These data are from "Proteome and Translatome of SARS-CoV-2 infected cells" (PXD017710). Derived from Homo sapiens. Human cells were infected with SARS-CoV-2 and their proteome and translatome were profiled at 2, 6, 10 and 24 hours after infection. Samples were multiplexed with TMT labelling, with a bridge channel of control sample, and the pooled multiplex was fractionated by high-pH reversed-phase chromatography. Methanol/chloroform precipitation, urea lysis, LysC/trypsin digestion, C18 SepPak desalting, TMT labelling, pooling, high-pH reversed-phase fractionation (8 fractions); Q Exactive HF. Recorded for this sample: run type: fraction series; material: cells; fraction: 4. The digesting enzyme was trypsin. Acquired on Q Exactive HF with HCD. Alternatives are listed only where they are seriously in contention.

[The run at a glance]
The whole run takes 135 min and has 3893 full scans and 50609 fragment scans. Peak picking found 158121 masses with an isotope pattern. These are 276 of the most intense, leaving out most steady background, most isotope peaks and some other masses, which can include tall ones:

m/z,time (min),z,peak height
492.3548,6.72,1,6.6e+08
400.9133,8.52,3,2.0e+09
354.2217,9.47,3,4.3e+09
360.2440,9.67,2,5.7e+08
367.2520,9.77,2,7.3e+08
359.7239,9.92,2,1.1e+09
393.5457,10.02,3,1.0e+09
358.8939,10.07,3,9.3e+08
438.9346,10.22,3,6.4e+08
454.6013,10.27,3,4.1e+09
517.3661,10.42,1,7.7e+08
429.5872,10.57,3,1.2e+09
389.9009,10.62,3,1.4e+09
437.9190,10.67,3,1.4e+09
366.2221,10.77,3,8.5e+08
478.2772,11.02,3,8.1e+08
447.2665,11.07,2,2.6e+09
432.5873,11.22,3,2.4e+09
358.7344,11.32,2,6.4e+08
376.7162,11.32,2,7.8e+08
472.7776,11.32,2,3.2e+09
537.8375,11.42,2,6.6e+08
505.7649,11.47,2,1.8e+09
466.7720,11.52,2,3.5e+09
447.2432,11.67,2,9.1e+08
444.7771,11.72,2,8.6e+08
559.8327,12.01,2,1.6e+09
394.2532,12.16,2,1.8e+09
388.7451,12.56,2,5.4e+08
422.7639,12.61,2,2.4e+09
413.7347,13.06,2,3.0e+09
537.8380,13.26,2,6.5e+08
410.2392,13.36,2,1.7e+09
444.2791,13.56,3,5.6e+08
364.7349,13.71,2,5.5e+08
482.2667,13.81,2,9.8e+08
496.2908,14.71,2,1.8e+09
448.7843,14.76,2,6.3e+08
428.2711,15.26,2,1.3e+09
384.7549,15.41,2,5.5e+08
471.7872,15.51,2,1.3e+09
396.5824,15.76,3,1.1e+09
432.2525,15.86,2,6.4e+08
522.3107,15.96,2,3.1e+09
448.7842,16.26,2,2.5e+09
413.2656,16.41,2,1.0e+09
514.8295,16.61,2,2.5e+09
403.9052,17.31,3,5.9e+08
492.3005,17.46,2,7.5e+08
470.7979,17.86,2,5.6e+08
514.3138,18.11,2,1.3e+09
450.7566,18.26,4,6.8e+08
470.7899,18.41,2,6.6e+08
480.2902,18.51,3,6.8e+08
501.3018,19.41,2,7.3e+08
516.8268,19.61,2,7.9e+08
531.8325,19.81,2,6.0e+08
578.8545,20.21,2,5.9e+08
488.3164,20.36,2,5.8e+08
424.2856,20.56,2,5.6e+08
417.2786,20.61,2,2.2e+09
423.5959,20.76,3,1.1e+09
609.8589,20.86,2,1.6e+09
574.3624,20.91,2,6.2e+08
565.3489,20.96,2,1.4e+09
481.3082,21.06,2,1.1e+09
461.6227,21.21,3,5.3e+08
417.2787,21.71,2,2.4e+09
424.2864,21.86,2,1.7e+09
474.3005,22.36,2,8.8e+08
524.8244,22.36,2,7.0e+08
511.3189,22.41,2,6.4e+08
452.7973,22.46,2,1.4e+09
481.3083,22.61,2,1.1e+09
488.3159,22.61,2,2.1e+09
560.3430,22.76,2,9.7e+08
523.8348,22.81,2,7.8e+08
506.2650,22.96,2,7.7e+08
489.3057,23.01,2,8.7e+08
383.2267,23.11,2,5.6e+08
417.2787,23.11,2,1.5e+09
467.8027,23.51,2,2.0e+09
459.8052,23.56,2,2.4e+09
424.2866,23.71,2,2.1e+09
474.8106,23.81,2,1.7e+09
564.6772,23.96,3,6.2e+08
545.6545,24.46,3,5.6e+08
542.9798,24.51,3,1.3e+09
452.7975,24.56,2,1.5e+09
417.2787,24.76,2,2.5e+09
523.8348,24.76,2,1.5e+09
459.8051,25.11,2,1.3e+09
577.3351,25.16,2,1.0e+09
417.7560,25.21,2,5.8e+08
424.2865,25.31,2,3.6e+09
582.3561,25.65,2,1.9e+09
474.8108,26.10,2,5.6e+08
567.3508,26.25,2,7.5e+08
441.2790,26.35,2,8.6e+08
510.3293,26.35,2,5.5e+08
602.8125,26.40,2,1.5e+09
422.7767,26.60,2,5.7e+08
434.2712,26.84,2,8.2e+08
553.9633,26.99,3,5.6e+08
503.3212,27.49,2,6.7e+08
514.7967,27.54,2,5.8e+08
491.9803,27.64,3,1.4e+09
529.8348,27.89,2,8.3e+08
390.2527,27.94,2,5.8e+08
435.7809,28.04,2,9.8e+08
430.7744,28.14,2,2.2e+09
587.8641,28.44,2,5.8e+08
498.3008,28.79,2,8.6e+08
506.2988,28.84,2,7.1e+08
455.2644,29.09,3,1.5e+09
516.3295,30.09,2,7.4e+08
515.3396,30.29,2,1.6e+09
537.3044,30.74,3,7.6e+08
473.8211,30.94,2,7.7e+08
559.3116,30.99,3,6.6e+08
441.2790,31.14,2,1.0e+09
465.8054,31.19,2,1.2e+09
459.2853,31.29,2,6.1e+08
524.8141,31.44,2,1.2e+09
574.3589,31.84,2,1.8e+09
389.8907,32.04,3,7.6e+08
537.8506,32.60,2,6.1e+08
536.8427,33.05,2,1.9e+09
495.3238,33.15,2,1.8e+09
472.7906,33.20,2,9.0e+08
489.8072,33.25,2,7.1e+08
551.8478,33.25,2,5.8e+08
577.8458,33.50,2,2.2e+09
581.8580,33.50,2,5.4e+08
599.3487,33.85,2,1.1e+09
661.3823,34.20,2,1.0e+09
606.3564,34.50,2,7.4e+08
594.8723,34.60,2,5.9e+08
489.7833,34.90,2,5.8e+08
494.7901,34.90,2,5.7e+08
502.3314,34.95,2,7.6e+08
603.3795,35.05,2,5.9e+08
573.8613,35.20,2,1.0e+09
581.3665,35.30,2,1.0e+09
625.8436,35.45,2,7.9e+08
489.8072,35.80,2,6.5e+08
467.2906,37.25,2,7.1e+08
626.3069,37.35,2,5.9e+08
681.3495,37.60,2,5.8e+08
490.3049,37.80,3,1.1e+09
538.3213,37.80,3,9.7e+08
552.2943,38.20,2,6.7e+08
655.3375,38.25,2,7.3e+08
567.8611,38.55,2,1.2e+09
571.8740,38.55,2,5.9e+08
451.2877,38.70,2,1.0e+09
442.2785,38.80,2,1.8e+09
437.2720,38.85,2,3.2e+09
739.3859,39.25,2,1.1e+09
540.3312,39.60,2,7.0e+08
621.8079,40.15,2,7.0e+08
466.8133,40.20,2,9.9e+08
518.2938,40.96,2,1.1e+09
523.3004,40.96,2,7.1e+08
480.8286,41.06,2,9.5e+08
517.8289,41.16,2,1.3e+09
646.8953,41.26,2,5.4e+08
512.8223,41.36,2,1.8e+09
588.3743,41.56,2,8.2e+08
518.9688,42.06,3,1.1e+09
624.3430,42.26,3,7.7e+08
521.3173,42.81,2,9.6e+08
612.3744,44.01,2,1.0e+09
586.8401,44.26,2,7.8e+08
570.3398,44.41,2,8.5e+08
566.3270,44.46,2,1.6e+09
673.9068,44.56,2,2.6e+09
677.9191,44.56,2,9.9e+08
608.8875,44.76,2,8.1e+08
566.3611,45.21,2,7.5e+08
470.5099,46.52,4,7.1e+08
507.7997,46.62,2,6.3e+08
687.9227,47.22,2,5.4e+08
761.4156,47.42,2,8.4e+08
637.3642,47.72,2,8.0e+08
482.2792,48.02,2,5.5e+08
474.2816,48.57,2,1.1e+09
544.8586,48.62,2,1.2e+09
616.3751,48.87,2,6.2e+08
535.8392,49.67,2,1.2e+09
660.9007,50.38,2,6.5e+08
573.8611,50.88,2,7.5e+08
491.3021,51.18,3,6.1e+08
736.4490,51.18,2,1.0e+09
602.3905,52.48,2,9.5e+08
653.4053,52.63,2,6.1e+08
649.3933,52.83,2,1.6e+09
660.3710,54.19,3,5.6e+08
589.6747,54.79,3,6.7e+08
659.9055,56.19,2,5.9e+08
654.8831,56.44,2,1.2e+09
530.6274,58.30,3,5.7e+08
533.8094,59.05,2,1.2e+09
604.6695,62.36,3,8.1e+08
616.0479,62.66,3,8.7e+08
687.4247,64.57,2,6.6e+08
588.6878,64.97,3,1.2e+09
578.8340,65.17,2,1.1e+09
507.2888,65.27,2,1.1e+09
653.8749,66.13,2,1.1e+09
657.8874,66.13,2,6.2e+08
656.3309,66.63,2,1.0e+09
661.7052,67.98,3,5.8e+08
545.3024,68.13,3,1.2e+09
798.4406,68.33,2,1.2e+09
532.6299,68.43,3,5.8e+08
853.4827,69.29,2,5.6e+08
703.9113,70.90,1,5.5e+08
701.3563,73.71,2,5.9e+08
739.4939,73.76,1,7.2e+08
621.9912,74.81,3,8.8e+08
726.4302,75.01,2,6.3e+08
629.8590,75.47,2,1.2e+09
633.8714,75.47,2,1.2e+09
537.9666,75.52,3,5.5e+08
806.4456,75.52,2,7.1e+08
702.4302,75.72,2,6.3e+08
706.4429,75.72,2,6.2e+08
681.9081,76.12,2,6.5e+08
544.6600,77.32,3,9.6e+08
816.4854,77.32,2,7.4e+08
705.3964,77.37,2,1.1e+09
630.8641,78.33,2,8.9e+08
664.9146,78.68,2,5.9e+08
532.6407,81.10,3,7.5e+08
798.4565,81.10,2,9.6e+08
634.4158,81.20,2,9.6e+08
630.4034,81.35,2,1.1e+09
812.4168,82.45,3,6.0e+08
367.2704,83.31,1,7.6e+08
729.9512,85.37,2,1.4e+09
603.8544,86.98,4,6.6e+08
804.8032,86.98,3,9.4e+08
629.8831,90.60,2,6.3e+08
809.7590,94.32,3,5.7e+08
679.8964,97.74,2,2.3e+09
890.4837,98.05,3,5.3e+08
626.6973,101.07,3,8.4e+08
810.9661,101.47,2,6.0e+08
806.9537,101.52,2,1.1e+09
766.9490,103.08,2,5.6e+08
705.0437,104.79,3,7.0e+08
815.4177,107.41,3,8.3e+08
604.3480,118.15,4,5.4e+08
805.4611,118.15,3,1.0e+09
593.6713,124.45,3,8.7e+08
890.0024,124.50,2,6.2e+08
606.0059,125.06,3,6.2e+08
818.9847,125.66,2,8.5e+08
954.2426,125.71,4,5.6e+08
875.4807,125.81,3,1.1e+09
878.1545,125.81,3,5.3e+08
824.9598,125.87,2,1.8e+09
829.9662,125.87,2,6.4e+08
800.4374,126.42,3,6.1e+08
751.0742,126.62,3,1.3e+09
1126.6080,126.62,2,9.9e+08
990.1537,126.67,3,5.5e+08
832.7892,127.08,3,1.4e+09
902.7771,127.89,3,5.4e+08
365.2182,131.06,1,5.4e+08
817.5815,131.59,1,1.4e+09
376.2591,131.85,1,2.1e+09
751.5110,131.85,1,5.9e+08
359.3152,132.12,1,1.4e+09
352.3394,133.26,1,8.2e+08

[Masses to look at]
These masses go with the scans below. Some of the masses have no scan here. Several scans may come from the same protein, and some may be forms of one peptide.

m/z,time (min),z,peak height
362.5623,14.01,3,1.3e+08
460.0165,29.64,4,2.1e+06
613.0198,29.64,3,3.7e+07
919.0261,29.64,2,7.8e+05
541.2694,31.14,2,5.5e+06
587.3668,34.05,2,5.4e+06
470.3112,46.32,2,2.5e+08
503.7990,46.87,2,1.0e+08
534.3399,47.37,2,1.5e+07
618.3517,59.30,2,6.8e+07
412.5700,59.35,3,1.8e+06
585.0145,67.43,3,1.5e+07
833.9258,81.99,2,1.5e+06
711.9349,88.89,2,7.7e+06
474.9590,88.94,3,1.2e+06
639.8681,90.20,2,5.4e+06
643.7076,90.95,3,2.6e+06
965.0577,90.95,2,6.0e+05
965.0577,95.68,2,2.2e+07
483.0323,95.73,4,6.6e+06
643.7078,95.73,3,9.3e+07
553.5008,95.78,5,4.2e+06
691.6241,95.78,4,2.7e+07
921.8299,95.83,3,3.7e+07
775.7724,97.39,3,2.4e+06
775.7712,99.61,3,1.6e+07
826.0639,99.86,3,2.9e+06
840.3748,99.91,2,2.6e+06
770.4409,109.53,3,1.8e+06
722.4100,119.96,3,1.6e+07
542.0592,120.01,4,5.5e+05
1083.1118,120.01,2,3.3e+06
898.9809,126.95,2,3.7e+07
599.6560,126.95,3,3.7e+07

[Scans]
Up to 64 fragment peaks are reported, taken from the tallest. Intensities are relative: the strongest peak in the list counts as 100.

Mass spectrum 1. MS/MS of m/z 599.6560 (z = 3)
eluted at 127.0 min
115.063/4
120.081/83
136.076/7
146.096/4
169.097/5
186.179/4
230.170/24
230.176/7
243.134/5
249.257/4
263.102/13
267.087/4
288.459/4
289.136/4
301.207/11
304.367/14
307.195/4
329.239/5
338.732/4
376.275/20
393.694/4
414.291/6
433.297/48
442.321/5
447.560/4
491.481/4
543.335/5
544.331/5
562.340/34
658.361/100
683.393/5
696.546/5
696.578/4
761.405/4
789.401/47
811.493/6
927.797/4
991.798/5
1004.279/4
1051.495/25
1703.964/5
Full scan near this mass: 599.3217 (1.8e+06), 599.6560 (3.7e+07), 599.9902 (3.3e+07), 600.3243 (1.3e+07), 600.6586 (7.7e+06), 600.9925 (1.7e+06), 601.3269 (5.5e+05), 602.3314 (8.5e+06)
Interpretation: (+229.16)-ALEDMFDALEGK(+229.16) 0.99
Assignments:
658.361 b4
120.081 imm F
433.297 y2
789.401 b5
562.340 y3
1051.495 b7
230.170 intact tag
376.275 y1
263.102 internal FD
301.207 b1
414.291 b2
243.134 internal LE
543.335 b3
544.331 y3-H2O
761.405 a5

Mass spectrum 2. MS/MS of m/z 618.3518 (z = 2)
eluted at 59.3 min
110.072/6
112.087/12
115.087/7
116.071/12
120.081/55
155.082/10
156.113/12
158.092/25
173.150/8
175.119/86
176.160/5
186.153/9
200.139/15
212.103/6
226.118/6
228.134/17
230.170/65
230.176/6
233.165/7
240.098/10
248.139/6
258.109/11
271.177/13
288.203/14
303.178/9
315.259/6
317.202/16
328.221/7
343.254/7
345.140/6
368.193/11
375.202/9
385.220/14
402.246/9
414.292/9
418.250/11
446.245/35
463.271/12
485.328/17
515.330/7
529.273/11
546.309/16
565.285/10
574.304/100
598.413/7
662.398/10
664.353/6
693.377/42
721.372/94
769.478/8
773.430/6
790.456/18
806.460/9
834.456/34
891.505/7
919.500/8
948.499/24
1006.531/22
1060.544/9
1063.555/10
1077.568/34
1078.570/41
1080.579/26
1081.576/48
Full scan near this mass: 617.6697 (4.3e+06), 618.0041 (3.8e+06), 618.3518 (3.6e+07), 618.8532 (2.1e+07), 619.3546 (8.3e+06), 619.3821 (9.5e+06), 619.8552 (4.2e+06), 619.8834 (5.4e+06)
Interpretation: (+229.16)-SEQFINLR 0.99
Assignments:
574.304 b3
721.372 b4
175.119 y1
230.170 intact tag
120.081 imm F
693.377 a4
446.245 b2
834.456 b5
158.092 y1-NH3
948.499 b6
790.456 y6
228.134 internal IN
546.309 a3
317.202 b1
200.139 internal IN-CO
385.220 y3-NH3
288.203 y2
271.177 y2-NH3
112.087 imm R-NH3
418.250 a2
258.109 internal EQ
662.398 y5
240.098 internal EQ-H2O
375.202 internal FIN
402.246 y3
806.460 a5
919.500 y7
515.330 y4
773.430 y6-NH3

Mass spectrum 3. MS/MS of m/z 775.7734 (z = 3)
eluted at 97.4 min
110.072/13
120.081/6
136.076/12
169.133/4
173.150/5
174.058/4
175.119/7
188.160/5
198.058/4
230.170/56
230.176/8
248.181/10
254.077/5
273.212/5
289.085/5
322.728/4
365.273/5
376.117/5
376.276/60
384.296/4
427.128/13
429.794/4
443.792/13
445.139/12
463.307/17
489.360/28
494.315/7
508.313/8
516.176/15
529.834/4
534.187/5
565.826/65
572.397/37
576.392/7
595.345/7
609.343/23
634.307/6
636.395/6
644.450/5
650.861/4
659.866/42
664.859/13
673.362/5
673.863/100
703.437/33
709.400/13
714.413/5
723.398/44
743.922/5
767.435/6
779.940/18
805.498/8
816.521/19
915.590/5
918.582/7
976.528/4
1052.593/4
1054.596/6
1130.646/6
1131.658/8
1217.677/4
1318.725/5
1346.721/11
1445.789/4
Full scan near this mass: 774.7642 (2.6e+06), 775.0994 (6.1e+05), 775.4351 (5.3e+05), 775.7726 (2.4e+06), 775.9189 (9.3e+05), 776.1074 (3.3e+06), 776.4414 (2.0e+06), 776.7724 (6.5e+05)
Interpretation: (+229.16)-GK(+229.16)IEEDSEVLMM(+15.99)IK(+229.16) 0.95
Assignments:
673.863 b8²⁺
565.826 b6²⁺
376.276 y1
230.170 intact tag
723.398 b9²⁺
572.397 y3-CH4SO
703.437 y4-CH4SO
489.360 y2
609.343 b7²⁺
816.521 y5-CH4SO
779.940 b10²⁺
664.859 b8-H2O²⁺
443.792 b4²⁺
1346.721 b8
508.313 b5²⁺
1131.658 y8-CH4SO
1130.646 b6
767.435 y4
636.395 y3
1318.725 a8
915.590 y6-CH4SO
644.450 b2
322.728 b2²⁺
1445.789 b9
1217.677 b7

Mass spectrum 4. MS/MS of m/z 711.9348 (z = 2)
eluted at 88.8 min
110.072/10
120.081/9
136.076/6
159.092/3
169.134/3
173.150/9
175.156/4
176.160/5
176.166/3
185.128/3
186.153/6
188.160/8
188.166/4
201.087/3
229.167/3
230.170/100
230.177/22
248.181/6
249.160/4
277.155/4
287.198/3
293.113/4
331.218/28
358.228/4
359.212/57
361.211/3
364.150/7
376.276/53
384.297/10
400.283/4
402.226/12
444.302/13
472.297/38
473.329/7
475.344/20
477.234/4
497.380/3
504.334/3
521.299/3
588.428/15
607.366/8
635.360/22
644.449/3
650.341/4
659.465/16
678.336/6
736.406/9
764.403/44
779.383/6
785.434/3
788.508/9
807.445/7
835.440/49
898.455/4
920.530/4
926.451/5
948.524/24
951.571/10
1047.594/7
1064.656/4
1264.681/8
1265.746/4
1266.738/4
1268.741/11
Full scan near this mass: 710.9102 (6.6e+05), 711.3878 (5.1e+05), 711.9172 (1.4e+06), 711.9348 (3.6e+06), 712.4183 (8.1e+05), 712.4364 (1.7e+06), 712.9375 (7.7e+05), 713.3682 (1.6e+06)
Interpretation: (+229.16)-ELYEALVK(+229.16) 0.99
Assignments:
230.170 intact tag
359.212 b1
376.276 y1
835.440 b5
764.403 b4
472.297 b2
331.218 a1
948.524 b6
635.360 b3
475.344 y2
659.465 y4
588.428 y3
444.302 a2
951.571 y6
788.508 y5
736.406 a4
607.366 a3
807.445 a5
1047.594 b7
364.150 internal YEA
136.076 imm Y
249.160 internal LY-CO
1064.656 y7
477.234 internal LYEA
293.113 internal YE
920.530 a6
277.155 internal LY
185.128 internal AL
201.087 internal EA

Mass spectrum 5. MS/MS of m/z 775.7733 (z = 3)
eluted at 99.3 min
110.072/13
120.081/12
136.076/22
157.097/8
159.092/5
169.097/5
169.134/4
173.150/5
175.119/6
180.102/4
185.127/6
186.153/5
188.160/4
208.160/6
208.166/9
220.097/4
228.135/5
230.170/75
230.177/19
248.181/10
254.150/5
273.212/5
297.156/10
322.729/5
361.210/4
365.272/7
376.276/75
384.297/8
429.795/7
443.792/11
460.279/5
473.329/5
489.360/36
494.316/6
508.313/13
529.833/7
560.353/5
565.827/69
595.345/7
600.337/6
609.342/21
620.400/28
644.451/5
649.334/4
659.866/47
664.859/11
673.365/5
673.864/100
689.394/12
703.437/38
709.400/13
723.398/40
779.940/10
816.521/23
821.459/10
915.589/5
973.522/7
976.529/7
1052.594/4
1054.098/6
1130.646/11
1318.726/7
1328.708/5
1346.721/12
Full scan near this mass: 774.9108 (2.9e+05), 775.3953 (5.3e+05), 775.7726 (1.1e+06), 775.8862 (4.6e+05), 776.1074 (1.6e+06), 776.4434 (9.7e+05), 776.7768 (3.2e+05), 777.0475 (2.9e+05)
The same precursor as scan 3, but 2 min later. A modification may sit on another residue here, which would move the fragments between the two sites. The peaks in common include scan 3's b6²⁺, b7²⁺, b8, b8²⁺, b9²⁺, b10²⁺, y1 and y2.
Interpretation: (+229.16)-GK(+229.16)IEEDSEVLM(+15.99)MIK(+229.16) 0.98
Assignments:
673.864 b8²⁺
230.170 intact tag
376.276 y1
565.827 b6²⁺
723.398 b9²⁺
703.437 y4-CH4SO
489.360 y2
620.400 y3
816.521 y5-CH4SO
609.342 b7²⁺
508.313 b5²⁺
1346.721 b8
443.792 b4²⁺
664.859 b8-H2O²⁺
1130.646 b6
779.940 b10²⁺
1318.726 a8
600.337 b7-H2O²⁺
915.589 y6-CH4SO
1328.708 b8-H2O
644.451 b2
322.729 b2²⁺

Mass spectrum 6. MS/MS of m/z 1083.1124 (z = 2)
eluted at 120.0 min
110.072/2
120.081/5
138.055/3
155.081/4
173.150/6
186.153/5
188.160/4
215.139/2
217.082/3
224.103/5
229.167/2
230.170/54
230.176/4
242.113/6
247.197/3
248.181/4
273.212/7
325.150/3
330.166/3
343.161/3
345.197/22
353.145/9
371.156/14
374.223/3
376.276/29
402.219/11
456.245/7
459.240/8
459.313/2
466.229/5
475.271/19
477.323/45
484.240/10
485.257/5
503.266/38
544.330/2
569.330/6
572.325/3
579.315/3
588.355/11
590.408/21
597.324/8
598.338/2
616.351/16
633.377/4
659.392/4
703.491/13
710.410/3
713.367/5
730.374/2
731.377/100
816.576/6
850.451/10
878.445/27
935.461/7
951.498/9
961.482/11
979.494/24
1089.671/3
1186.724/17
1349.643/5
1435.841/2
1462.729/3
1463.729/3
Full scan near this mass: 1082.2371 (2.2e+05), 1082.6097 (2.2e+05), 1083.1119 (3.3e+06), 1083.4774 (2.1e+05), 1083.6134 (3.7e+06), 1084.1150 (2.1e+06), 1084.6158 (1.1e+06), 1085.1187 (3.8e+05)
Interpretation: (+229.16)-DGTIDFTPGSELLITK(+229.16) 0.99
Assignments:
731.377 b5
230.170 intact tag
477.323 y2
503.266 b3
376.276 y1
878.445 b6
979.494 b7
345.197 b1
590.408 y3
475.271 a3
1186.724 y9
616.351 b4
371.156 internal PGSE
703.491 y4
588.355 a4
402.219 b2
961.482 b7-H2O
484.240 internal PGSEL
850.451 a6
951.498 a7
597.324 internal PGSELL
816.576 y5
242.113 internal PGS
1349.643 b11
485.257 b3-H2O
224.103 internal PGS-H2O
120.081 imm F
713.367 b5-H2O
155.081 internal PG
343.161 internal TPGS
1089.671 y8
374.223 a2
217.082 internal SE
1463.729 b12 isotope
330.166 internal TID
1462.729 b12
215.139 internal TI
598.338 b4-H2O
459.313 y2-H2O

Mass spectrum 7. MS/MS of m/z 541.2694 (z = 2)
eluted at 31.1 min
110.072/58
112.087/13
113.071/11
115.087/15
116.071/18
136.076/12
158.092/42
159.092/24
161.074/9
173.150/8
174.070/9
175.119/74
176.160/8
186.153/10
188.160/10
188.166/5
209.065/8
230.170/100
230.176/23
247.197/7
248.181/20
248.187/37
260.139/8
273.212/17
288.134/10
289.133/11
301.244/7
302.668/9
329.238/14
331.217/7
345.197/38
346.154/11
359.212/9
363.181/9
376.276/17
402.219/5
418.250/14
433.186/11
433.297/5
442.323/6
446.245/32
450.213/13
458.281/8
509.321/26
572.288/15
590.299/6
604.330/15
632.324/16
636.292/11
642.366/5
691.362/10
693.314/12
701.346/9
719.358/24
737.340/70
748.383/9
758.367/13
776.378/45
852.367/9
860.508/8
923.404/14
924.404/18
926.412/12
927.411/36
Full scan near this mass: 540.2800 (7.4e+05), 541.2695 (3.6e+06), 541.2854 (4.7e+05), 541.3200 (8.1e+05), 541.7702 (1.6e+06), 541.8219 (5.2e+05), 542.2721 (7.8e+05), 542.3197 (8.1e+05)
Interpretation: (+229.16)-DTWSGMR 0.99
Assignments:
230.170 intact tag
175.119 y1
737.340 y6
776.378 b5
158.092 y1-NH3
345.197 b1
446.245 b2
719.358 b4
159.092 imm W
632.324 b3
604.330 a3
418.250 a2
450.213 y4
758.367 b5-H2O
112.087 imm R-NH3
289.133 y2-NH3
433.186 y4-NH3
346.154 y3-NH3
636.292 y5
288.134 internal TW
691.362 a4
748.383 a5
701.346 b4-H2O
363.181 y3
260.139 internal TW-CO

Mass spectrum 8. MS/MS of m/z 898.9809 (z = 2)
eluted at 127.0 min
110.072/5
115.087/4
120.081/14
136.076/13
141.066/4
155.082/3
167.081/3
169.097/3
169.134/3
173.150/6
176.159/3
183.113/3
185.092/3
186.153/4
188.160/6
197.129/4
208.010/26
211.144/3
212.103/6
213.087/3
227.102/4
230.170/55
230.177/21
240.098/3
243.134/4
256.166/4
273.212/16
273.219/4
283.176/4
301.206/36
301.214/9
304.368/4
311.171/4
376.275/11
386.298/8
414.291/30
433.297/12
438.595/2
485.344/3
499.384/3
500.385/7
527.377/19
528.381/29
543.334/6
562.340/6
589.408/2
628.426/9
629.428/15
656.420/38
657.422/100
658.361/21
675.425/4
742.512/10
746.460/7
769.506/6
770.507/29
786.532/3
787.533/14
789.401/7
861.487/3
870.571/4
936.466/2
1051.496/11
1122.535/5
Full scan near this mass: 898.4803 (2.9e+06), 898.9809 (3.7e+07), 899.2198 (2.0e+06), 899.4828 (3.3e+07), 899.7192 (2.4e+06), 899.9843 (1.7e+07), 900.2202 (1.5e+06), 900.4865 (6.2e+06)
Same neutral mass as scan 1, in a different charge state and at about the same time. The peaks in common include scan 1's b2, b3, b4, b5, b7, y1, y2 and y3.
Interpretation: (+229.16)-ALEDMFDALEGK(+229.16) 0.99
Assignments:
230.170 intact tag
301.206 b1
414.291 b2
658.361 b4
273.212 a1
120.081 imm F
433.297 y2
376.275 y1
1051.496 b7
386.298 a2
789.401 b5
746.460 y5
562.340 y3
543.334 b3
1122.535 b8
243.134 internal LE
675.425 y4
861.487 y6
936.466 b6

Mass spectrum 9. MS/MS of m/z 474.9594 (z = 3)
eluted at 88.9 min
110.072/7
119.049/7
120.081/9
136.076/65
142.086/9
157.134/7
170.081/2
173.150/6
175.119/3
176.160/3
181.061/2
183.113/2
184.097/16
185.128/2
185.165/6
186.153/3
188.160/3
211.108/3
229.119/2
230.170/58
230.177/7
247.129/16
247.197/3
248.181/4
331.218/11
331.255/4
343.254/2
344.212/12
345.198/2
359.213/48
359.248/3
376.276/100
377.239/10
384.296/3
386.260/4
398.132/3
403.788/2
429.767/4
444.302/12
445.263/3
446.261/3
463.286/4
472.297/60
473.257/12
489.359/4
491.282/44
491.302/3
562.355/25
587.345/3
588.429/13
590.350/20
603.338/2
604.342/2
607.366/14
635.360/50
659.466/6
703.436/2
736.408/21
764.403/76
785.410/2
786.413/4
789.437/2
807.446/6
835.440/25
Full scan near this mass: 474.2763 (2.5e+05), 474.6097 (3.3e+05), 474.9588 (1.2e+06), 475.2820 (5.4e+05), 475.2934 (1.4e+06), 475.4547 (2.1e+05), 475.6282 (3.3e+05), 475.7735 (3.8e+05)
Same neutral mass as scan 4, in a different charge state and at about the same time. Shared peaks include that scan's b1, b2, b3, b4, b5, y1, y3 and y4.
Interpretation: (+229.16)-ELYEALVK(+229.16) 0.98
Assignments:
376.276 y1
764.403 b4
136.076 imm Y
472.297 b2
230.170 intact tag
635.360 b3
359.213 b1
835.440 b5
736.408 a4
607.366 a3
588.429 y3
444.302 a2
331.218 a1
157.134 internal AL-CO
807.446 a5
659.466 y4
359.248 y1-NH3
185.128 internal AL

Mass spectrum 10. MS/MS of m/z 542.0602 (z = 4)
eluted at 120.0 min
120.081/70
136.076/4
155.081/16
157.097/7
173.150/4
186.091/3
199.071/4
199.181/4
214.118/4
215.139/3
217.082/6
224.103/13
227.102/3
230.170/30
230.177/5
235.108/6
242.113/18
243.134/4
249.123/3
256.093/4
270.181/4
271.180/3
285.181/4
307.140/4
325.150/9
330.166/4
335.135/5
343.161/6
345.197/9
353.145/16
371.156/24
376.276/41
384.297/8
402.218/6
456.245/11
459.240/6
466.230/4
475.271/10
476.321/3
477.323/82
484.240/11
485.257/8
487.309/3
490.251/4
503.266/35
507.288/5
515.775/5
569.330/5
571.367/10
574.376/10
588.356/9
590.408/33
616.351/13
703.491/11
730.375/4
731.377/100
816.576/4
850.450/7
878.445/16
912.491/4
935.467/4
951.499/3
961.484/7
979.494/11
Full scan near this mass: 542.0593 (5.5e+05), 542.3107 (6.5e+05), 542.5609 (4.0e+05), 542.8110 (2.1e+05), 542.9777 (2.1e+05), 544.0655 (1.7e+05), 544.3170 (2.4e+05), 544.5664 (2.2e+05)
Same neutral mass as scan 6, in a different charge state and at about the same time. Shared peaks include scan 6's b5, b6, b7, y1, y2, y3, y4 and y5.
Interpretation: (+229.16)-DGTIDFTPGSELLITK(+229.16) 0.99
Assignments:
731.377 b5
477.323 y2
120.081 imm F
376.276 y1
503.266 b3
590.408 y3
230.170 intact tag
371.156 internal PGSE
242.113 internal PGS
155.081 internal PG
878.445 b6
616.351 b4
224.103 internal PGS-H2O
979.494 b7
703.491 y4
484.240 internal PGSEL
475.271 a3
345.197 b1
588.356 a4
485.257 b3-H2O
850.450 a6
961.484 b7-H2O
217.082 internal SE
343.161 internal TPGS
402.218 b2
816.576 y5
243.134 internal EL
330.166 internal TID
199.071 internal SE-H2O
249.123 internal FT
215.139 internal TI
951.499 a7

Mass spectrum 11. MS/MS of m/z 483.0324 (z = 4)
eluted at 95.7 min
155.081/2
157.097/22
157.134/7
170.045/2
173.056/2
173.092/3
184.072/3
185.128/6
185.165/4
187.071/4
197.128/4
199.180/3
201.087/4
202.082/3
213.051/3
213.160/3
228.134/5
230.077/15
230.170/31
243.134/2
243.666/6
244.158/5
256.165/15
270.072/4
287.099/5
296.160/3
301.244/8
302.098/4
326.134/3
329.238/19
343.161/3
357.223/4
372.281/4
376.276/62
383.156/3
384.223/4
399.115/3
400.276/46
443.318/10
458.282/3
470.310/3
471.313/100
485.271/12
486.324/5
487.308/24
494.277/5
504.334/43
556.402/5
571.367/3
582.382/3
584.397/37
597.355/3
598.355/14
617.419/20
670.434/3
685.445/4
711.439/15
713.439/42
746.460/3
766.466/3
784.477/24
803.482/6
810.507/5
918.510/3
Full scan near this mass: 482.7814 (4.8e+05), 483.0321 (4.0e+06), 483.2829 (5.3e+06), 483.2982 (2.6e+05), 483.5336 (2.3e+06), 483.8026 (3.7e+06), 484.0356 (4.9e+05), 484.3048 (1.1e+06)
Interpretation: (+229.16)-VAAIEALNDGELQK(+229.16) 0.99
Assignments:
471.313 b3
376.276 y1
400.276 b2
504.334 y2
713.439 b5
584.397 b4
230.170 intact tag
487.308 y2-NH3
784.477 b6
617.419 y3
329.238 b1
256.165 internal AAI
230.077 internal ND
443.318 a3
301.244 a1
157.134 internal AI-CO
803.482 y5
185.128 internal AI
244.158 y2-NH3²⁺
486.324 y2-H2O
556.402 a4
287.099 internal NDG
228.134 internal LN
685.445 a5
187.071 internal GE
302.098 internal DGE
201.087 internal EA
372.281 a2
173.092 internal EA-CO
343.161 internal LND
766.466 b6-H2O
918.510 y6
202.082 internal ND-CO
746.460 y4
243.134 internal IE
173.056 internal DG

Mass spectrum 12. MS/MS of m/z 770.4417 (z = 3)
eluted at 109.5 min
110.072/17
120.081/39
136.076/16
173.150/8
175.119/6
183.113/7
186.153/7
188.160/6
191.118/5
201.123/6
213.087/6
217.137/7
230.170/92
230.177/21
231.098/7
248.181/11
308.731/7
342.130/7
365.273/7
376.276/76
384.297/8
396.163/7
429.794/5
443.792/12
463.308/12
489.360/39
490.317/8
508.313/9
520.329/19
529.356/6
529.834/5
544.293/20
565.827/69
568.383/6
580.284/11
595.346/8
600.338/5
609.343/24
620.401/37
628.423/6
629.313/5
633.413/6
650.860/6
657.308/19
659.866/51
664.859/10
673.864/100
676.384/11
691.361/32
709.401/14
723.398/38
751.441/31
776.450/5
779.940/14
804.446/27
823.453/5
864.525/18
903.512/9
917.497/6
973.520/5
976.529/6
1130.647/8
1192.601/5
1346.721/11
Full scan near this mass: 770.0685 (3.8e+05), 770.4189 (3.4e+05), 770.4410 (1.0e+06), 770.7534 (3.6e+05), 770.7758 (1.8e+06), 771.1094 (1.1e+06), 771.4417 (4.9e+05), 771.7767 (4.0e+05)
Relative to scan 5, the neutral mass is about 15.99 Da lighter. Shared peaks include scan 5's b7²⁺, b8, b8²⁺, b9²⁺, b10²⁺, y1, y2 and y3.
Interpretation: (+229.16)-GK(+229.16)IEEDSEVLMMIK(+229.16) 0.99
Assignments:
673.864 b8²⁺
230.170 intact tag
376.276 y1
565.827 b6²⁺
489.360 y2
723.398 b9²⁺
620.401 y3
751.441 y4
609.343 b7²⁺
864.525 y5
779.940 b10²⁺
443.792 b4²⁺
1346.721 b8
664.859 b8-H2O²⁺
508.313 b5²⁺
1130.647 b6
600.338 b7-H2O²⁺

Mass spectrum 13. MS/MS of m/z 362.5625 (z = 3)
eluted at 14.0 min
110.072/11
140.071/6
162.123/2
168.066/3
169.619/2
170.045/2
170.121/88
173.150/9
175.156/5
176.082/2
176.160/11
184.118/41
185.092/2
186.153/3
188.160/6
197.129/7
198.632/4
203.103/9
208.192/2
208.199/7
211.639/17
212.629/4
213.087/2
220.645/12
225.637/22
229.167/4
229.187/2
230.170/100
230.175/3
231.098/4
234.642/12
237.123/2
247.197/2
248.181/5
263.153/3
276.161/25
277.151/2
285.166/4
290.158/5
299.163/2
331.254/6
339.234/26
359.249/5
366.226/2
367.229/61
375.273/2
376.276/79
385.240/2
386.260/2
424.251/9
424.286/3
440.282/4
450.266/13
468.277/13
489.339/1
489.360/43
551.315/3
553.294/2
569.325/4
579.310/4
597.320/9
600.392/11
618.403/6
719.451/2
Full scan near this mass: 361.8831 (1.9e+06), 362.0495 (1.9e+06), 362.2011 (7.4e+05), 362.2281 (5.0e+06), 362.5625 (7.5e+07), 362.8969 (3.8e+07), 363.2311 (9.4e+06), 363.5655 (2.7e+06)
Interpretation: unassigned

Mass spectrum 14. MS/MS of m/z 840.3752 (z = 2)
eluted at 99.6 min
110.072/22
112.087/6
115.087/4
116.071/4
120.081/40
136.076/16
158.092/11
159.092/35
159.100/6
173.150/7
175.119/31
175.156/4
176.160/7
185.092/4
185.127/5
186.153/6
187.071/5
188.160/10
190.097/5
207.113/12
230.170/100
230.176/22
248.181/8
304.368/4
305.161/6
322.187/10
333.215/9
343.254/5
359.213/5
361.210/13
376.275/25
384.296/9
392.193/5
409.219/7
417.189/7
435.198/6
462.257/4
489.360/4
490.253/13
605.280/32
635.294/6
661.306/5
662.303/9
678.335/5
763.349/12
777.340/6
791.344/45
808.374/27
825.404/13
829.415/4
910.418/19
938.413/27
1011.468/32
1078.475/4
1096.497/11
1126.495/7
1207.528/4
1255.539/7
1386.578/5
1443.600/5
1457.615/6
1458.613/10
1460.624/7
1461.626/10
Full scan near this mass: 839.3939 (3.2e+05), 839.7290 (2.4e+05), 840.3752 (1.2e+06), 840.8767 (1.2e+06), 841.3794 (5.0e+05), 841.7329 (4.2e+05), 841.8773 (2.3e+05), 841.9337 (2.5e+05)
Interpretation: (+229.16)-MEDGEFWM(+15.99)SFR 0.99
Assignments:
230.170 intact tag
791.344 b5
120.081 imm F
159.092 imm W
605.280 b3
1011.468 y8-CH4SO
175.119 y1
808.374 p-CH4SO²⁺
938.413 b6
910.418 a6
490.253 b2
361.210 b1
825.404 y6-CH4SO
763.349 a5
158.092 y1-NH3
322.187 y2
662.303 b4
333.215 a1
409.219 y3
1255.539 y10-CH4SO
1126.495 y9-CH4SO
305.161 y2-NH3
112.087 imm R-NH3
392.193 y3-NH3
678.335 y5-CH4SO
1207.528 b8-CH4SO
462.257 a2

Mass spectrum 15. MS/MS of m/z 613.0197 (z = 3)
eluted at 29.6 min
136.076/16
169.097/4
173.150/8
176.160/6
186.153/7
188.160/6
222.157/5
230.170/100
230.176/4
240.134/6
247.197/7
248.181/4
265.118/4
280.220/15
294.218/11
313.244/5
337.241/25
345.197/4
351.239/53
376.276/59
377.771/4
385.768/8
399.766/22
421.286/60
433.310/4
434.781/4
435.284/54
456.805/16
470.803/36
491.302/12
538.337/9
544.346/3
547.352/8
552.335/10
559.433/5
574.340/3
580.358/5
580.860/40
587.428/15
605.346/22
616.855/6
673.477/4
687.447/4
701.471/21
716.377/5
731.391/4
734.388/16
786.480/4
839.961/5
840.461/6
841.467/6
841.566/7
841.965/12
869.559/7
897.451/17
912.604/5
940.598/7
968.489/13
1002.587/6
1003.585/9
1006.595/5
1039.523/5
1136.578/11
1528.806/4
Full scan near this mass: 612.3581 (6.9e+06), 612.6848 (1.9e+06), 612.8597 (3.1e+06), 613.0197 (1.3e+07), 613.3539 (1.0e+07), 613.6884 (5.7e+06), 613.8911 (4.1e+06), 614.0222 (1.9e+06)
Interpretation: (+229.16)-K(+229.16)NPAAYENDK(+229.16) 0.99
Assignments:
230.170 intact tag
376.276 y1
435.284 b4²⁺
351.239 b2²⁺
470.803 b5²⁺
605.346 y3
399.766 b3²⁺
701.471 b2
897.451 y5
734.388 y4
136.076 imm Y
587.428 b1
968.489 y6
491.302 y2
1136.578 y8
294.218 b1²⁺
552.335 b6²⁺
841.566 a4
869.559 b4
940.598 b5
616.855 b7²⁺
240.134 internal PAA
716.377 y4-H2O
912.604 a5
559.433 a1
1039.523 y7
731.391 b9²⁺
169.097 internal PA
673.477 a2

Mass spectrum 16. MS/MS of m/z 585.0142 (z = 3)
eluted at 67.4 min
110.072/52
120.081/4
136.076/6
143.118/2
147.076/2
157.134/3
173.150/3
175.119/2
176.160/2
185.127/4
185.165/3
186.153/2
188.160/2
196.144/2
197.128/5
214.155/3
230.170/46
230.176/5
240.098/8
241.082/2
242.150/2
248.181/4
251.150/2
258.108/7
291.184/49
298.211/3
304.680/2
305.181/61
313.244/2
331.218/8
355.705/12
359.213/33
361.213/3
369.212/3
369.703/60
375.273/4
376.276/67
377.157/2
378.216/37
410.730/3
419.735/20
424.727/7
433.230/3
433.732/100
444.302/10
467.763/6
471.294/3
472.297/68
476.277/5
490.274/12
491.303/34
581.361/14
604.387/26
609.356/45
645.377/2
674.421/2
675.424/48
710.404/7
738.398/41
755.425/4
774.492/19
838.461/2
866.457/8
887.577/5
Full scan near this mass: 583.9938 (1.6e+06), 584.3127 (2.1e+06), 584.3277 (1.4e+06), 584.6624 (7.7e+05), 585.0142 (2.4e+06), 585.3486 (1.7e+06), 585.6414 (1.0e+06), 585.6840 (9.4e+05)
Interpretation: (+229.16)-ELHEQLVALDK(+229.16) 0.99
Assignments:
433.732 b5²⁺
472.297 b2
376.276 y1
305.181 b3²⁺
369.703 b4²⁺
110.072 imm H
675.424 y4
230.170 intact tag
609.356 b3
738.398 b4
491.303 y2
359.213 b1
604.387 y3
774.492 y5
581.361 a3
490.274 b6²⁺
444.302 a2
240.098 internal EQ-H2O
866.457 b5
331.218 a1
424.727 b5-H2O²⁺
710.404 a4
258.108 internal EQ
887.577 y6
185.127 internal AL
214.155 internal QL-CO
157.134 internal AL-CO
251.150 internal LH
242.150 internal QL
838.461 a5

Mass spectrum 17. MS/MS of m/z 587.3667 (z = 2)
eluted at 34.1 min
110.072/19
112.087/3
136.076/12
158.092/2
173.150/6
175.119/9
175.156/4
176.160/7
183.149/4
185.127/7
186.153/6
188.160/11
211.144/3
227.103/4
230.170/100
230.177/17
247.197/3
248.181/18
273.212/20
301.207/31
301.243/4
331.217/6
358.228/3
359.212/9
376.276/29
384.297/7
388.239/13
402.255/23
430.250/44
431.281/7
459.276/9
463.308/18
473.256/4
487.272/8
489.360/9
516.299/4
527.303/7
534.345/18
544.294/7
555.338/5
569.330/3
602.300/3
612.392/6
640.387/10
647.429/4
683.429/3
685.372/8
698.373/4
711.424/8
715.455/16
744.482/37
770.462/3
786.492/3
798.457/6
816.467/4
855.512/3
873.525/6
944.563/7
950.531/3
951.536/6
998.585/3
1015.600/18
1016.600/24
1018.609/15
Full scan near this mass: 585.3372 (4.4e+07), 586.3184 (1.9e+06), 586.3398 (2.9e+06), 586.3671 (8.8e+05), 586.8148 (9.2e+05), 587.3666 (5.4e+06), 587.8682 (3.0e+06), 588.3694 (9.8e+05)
Interpretation: (+229.16)-AEPLASK(+229.16) 0.99
Assignments:
230.170 intact tag
430.250 b2
744.482 y5
301.207 b1
376.276 y1
402.255 a2
273.212 a1
534.345 y3
463.308 y2
640.387 b4
711.424 b5
527.303 b3
873.525 y6
798.457 b6
612.392 a4
647.429 y4
683.429 a5
770.462 a6
855.512 y6-H2O

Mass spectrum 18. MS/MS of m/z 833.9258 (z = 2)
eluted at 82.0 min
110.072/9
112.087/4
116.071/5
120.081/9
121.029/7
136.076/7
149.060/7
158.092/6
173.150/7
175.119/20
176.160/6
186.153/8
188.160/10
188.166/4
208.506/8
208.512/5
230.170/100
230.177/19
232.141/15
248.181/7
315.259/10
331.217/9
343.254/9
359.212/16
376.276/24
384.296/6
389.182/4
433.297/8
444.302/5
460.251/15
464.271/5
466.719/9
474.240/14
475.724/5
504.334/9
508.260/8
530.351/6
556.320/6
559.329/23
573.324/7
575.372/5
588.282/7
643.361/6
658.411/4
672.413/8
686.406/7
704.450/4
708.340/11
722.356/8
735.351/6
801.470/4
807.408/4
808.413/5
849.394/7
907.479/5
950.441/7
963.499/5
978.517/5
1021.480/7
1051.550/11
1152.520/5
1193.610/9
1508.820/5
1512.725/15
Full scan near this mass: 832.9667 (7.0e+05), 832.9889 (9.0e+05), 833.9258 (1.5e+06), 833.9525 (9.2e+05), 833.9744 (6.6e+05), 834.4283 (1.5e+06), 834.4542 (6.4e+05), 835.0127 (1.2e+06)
Interpretation: (+229.16)-EDNFNTAMQVLR 0.99
Assignments:
230.170 intact tag
175.119 y1
359.212 b1
474.240 b2
120.081 imm F
1193.610 y10
331.217 a1
1021.480 b7
588.282 b3
849.394 b5
950.441 b6
735.351 b4
158.092 y1-NH3
1152.520 b8
112.087 imm R-NH3

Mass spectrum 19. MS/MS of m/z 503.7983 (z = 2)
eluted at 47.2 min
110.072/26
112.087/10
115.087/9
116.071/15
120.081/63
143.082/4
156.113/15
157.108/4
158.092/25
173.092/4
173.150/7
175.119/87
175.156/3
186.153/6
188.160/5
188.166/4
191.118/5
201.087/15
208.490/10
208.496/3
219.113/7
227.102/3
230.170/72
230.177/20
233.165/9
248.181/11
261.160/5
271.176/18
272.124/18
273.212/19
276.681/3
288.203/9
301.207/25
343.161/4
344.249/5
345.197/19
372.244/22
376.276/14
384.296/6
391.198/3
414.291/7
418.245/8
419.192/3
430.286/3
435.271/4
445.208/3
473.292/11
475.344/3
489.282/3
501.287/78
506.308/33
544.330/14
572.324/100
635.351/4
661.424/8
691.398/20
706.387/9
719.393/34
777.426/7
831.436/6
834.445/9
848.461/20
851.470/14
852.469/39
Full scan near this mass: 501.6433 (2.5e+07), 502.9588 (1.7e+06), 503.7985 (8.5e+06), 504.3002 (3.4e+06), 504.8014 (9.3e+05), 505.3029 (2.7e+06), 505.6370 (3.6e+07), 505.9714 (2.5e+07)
Interpretation: (+229.16)-AAEAFLR 0.99
Assignments:
572.324 b4
175.119 y1
501.287 b3
230.170 intact tag
120.081 imm F
719.393 b5
506.308 y4
301.207 b1
158.092 y1-NH3
372.244 b2
691.398 a5
273.212 a1
272.124 internal AEA
271.176 y2-NH3
201.087 internal AE
544.330 a4
473.292 a3
112.087 imm R-NH3
706.387 y6
233.165 internal FL-CO
288.203 y2
418.245 y3-NH3
219.113 internal AF
344.249 a2
191.118 internal AF-CO
261.160 internal FL
435.271 y3
173.092 internal AE-CO
157.108 y1-H2O
635.351 y5
489.282 y4-NH3
419.192 internal AEAF

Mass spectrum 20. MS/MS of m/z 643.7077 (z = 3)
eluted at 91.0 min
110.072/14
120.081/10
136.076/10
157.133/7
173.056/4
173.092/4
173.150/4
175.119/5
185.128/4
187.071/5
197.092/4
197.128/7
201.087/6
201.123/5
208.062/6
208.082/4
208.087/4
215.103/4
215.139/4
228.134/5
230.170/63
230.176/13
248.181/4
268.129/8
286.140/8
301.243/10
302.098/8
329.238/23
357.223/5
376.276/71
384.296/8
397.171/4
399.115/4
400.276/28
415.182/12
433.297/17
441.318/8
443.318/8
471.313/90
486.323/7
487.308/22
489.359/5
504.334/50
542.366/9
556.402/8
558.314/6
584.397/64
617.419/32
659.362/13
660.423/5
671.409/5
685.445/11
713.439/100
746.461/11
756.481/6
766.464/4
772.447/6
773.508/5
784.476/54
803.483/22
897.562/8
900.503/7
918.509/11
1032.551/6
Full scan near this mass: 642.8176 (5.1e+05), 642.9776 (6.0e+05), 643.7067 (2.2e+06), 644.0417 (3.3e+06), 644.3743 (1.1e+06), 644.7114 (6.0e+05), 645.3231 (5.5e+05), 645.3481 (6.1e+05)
The same neutral mass as scan 11, at another charge, but 5 min earlier. Recurring here: scan 11's b5, b6, y1, y2, y3, y4, y5 and y6.
Interpretation: (+229.16)-VAAIEALNDGELQK(+229.16) 0.99
Assignments:
713.439 b5
471.313 b3
376.276 y1
584.397 b4
230.170 intact tag
784.476 b6
504.334 y2
617.419 y3
400.276 b2
329.238 b1
487.308 y2-NH3
803.483 y5
415.182 internal DGEL
746.461 y4
918.509 y6
685.445 a5
301.243 a1
302.098 internal DGE
556.402 a4
897.562 b7
443.318 a3
900.503 y6-H2O
157.133 internal AI-CO
486.323 y2-H2O
201.087 internal EA
1032.551 y7
756.481 a6
187.071 internal GE
228.134 internal LN
185.128 internal AI
173.056 internal DG
766.464 b6-H2O
173.092 internal EA-CO

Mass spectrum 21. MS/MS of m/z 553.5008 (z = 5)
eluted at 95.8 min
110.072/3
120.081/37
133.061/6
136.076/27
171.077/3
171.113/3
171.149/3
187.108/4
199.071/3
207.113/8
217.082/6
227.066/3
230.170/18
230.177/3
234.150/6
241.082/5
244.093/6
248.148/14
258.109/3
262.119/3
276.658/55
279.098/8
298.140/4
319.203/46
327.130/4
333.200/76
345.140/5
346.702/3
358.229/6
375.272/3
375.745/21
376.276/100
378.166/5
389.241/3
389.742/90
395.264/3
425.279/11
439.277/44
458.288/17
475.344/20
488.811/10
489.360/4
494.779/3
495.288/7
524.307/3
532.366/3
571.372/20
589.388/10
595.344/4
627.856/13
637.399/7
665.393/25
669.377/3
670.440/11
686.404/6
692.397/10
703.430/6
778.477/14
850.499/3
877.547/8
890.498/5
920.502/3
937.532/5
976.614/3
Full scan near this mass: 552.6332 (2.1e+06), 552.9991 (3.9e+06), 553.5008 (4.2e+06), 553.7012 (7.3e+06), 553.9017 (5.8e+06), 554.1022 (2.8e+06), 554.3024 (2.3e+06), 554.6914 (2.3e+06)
Interpretation: (+229.16)-GAHGIIVVYDVTDQESFNNVK(+229.16) 0.99
Assignments:
376.276 y1
389.742 b6²⁺
333.200 b5²⁺
276.658 b4²⁺
439.277 b7²⁺
120.081 imm F
136.076 imm Y
665.393 b5
475.344 y2
230.170 intact tag
248.148 b3²⁺
778.477 b6
627.856 b10²⁺
488.811 b8²⁺
589.388 y3
279.098 internal YD
877.547 b7
637.399 a5
495.288 b3
244.093 internal DQ
686.404 y4-NH3
358.229 b2
217.082 internal TD
703.430 y4
378.166 internal VYD
345.140 internal TDQ
937.532 y6
327.130 internal TDQ-H2O
262.119 internal FN
258.109 internal QE
199.071 internal TD-H2O
171.113 internal GI
976.614 b8
850.499 y5
110.072 imm H
920.502 y6-NH3

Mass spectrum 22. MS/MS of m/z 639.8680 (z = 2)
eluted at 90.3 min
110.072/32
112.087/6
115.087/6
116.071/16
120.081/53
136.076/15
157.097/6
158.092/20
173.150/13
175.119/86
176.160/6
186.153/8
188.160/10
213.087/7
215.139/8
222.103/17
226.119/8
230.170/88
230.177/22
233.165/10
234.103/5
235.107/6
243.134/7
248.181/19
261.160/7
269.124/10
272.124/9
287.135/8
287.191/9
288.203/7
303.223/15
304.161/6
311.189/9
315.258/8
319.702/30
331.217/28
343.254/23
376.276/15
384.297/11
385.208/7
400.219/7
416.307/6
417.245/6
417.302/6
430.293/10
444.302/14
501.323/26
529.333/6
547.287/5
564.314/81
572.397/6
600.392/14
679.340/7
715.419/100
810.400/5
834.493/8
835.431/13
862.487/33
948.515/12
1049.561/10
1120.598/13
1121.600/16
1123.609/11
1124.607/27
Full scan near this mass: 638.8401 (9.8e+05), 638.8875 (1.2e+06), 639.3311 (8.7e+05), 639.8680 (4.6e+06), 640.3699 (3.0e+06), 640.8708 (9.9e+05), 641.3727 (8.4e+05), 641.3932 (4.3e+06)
Interpretation: (+229.16)-TIGVDFLER 0.99
Assignments:
715.419 b5
230.170 intact tag
175.119 y1
564.314 y4
120.081 imm F
862.487 b6
331.217 b1
501.323 b3
158.092 y1-NH3
303.223 a1
444.302 b2
600.392 b4
835.431 y7
948.515 y8
233.165 internal FL-CO
272.124 internal GVD
215.139 internal LE-CO
834.493 a6
287.135 y2-NH3
679.340 y5
385.208 internal IGVD
243.134 internal LE
261.160 internal FL
400.219 y3-NH3
112.087 imm R-NH3
304.161 y2
417.245 y3
416.307 a2
572.397 a4
157.097 internal GV
547.287 y4-NH3

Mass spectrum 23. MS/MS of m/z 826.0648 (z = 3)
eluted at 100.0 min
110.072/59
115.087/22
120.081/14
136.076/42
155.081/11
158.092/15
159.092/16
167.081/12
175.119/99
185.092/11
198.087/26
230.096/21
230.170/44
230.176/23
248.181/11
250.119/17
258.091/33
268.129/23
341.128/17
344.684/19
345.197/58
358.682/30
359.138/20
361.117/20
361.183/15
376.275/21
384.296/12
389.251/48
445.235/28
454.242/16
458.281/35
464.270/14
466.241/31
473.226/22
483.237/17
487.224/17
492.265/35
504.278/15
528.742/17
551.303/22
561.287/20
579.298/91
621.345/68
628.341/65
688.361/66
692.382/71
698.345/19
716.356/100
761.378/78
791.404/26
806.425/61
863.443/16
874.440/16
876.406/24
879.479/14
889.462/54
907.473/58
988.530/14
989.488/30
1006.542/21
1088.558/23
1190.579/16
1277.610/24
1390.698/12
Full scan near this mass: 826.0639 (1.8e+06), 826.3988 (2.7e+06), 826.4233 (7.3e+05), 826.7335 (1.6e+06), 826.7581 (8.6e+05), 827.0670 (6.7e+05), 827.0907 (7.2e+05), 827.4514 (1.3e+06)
Interpretation: (+229.16)-DFSHPC(+57.02)TWQVLDGAEDTLR 0.99
Assignments:
716.356 b4
175.119 y1
579.298 b3
761.378 y7
688.361 a4
110.072 imm H
345.197 b1
389.251 y3
230.170 intact tag
492.265 b2
258.091 internal PC(+57.02)
989.488 y9
358.682 b4²⁺
876.406 y8
1088.558 y10
551.303 a3
230.096 internal PC(+57.02)-CO
359.138 internal PC(+57.02)T
561.287 b3-H2O
698.345 b4-H2O
528.742 b7-H2O²⁺
341.128 internal PC(+57.02)T-H2O
487.224 b6²⁺
159.092 imm W
158.092 y1-NH3
504.278 y4
120.081 imm F
464.270 a2

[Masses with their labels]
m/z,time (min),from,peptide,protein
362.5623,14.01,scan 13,unlabelled,-
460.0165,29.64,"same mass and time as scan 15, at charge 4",(+229.16)-K(+229.16)NPAAYENDK(+229.16),UQCRQ
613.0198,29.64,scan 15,(+229.16)-K(+229.16)NPAAYENDK(+229.16),UQCRQ
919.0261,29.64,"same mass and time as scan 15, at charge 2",(+229.16)-K(+229.16)NPAAYENDK(+229.16),UQCRQ
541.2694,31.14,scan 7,(+229.16)-DTWSGMR,BMS1
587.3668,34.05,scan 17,(+229.16)-AEPLASK(+229.16),REEP2
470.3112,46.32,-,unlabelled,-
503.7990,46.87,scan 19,(+229.16)-AAEAFLR,BMS1
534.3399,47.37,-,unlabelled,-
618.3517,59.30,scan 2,(+229.16)-SEQFINLR,CAPN1
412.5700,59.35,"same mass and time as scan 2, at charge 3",(+229.16)-SEQFINLR,CAPN1
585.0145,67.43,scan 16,(+229.16)-ELHEQLVALDK(+229.16),CPT2
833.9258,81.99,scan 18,(+229.16)-EDNFNTAMQVLR,MTREX
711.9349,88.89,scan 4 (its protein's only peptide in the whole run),(+229.16)-ELYEALVK(+229.16),UGT8 (rests on one peptide)
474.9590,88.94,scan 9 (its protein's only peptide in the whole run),(+229.16)-ELYEALVK(+229.16),UGT8 (rests on one peptide)
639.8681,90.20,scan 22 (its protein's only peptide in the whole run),(+229.16)-TIGVDFLER,RAB23 (rests on one peptide)
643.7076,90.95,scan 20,(+229.16)-VAAIEALNDGELQK(+229.16),ST13 (or a close relative)
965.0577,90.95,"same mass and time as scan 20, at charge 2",(+229.16)-VAAIEALNDGELQK(+229.16),ST13 (or a close relative)
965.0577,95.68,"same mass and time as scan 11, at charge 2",(+229.16)-VAAIEALNDGELQK(+229.16),ST13 (or a close relative)
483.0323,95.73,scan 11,(+229.16)-VAAIEALNDGELQK(+229.16),ST13 (or a close relative)
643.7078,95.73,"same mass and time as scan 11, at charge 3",(+229.16)-VAAIEALNDGELQK(+229.16),ST13 (or a close relative)
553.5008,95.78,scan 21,(+229.16)-GAHGIIVVYDVTDQESFNNVK(+229.16),RAB1A
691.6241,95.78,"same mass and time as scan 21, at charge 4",(+229.16)-GAHGIIVVYDVTDQESFNNVK(+229.16),RAB1A
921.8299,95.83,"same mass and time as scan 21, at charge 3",(+229.16)-GAHGIIVVYDVTDQESFNNVK(+229.16),RAB1A
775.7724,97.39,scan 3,(+229.16)-GK(+229.16)IEEDSEVLMM(+15.99)IK(+229.16),CUTA
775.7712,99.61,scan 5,(+229.16)-GK(+229.16)IEEDSEVLM(+15.99)MIK(+229.16),CUTA
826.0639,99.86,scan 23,(+229.16)-DFSHPC(+57.02)TWQVLDGAEDTLR,HDHD3
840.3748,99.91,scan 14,(+229.16)-MEDGEFWM(+15.99)SFR,CAPN1
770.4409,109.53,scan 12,(+229.16)-GK(+229.16)IEEDSEVLMMIK(+229.16),CUTA
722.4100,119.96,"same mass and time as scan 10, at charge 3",(+229.16)-DGTIDFTPGSELLITK(+229.16),MYO1C
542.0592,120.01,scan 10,(+229.16)-DGTIDFTPGSELLITK(+229.16),MYO1C
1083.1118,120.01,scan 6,(+229.16)-DGTIDFTPGSELLITK(+229.16),MYO1C
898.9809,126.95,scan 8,(+229.16)-ALEDMFDALEGK(+229.16),CPT2
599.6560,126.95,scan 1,(+229.16)-ALEDMFDALEGK(+229.16),CPT2

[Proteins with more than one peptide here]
- Scans 1, 8 and 16: 2 peptides of Carnitine O-palmitoyltransferase 2, mitochondrial (CPT2, P23786). These scans cover residues 94-104 and 643-654 of its 658 residues.
- Scans 2 and 14: 2 peptides of Calpain-1 catalytic subunit (CAPN1, P07384). These scans cover residues 329-339 and 474-481 of its 714 residues.
- Scans 7 and 19: 2 peptides of Ribosome biogenesis protein BMS1 homolog (BMS1, Q14692). These scans cover residues 675-681 and 1124-1130 of its 1282 residues.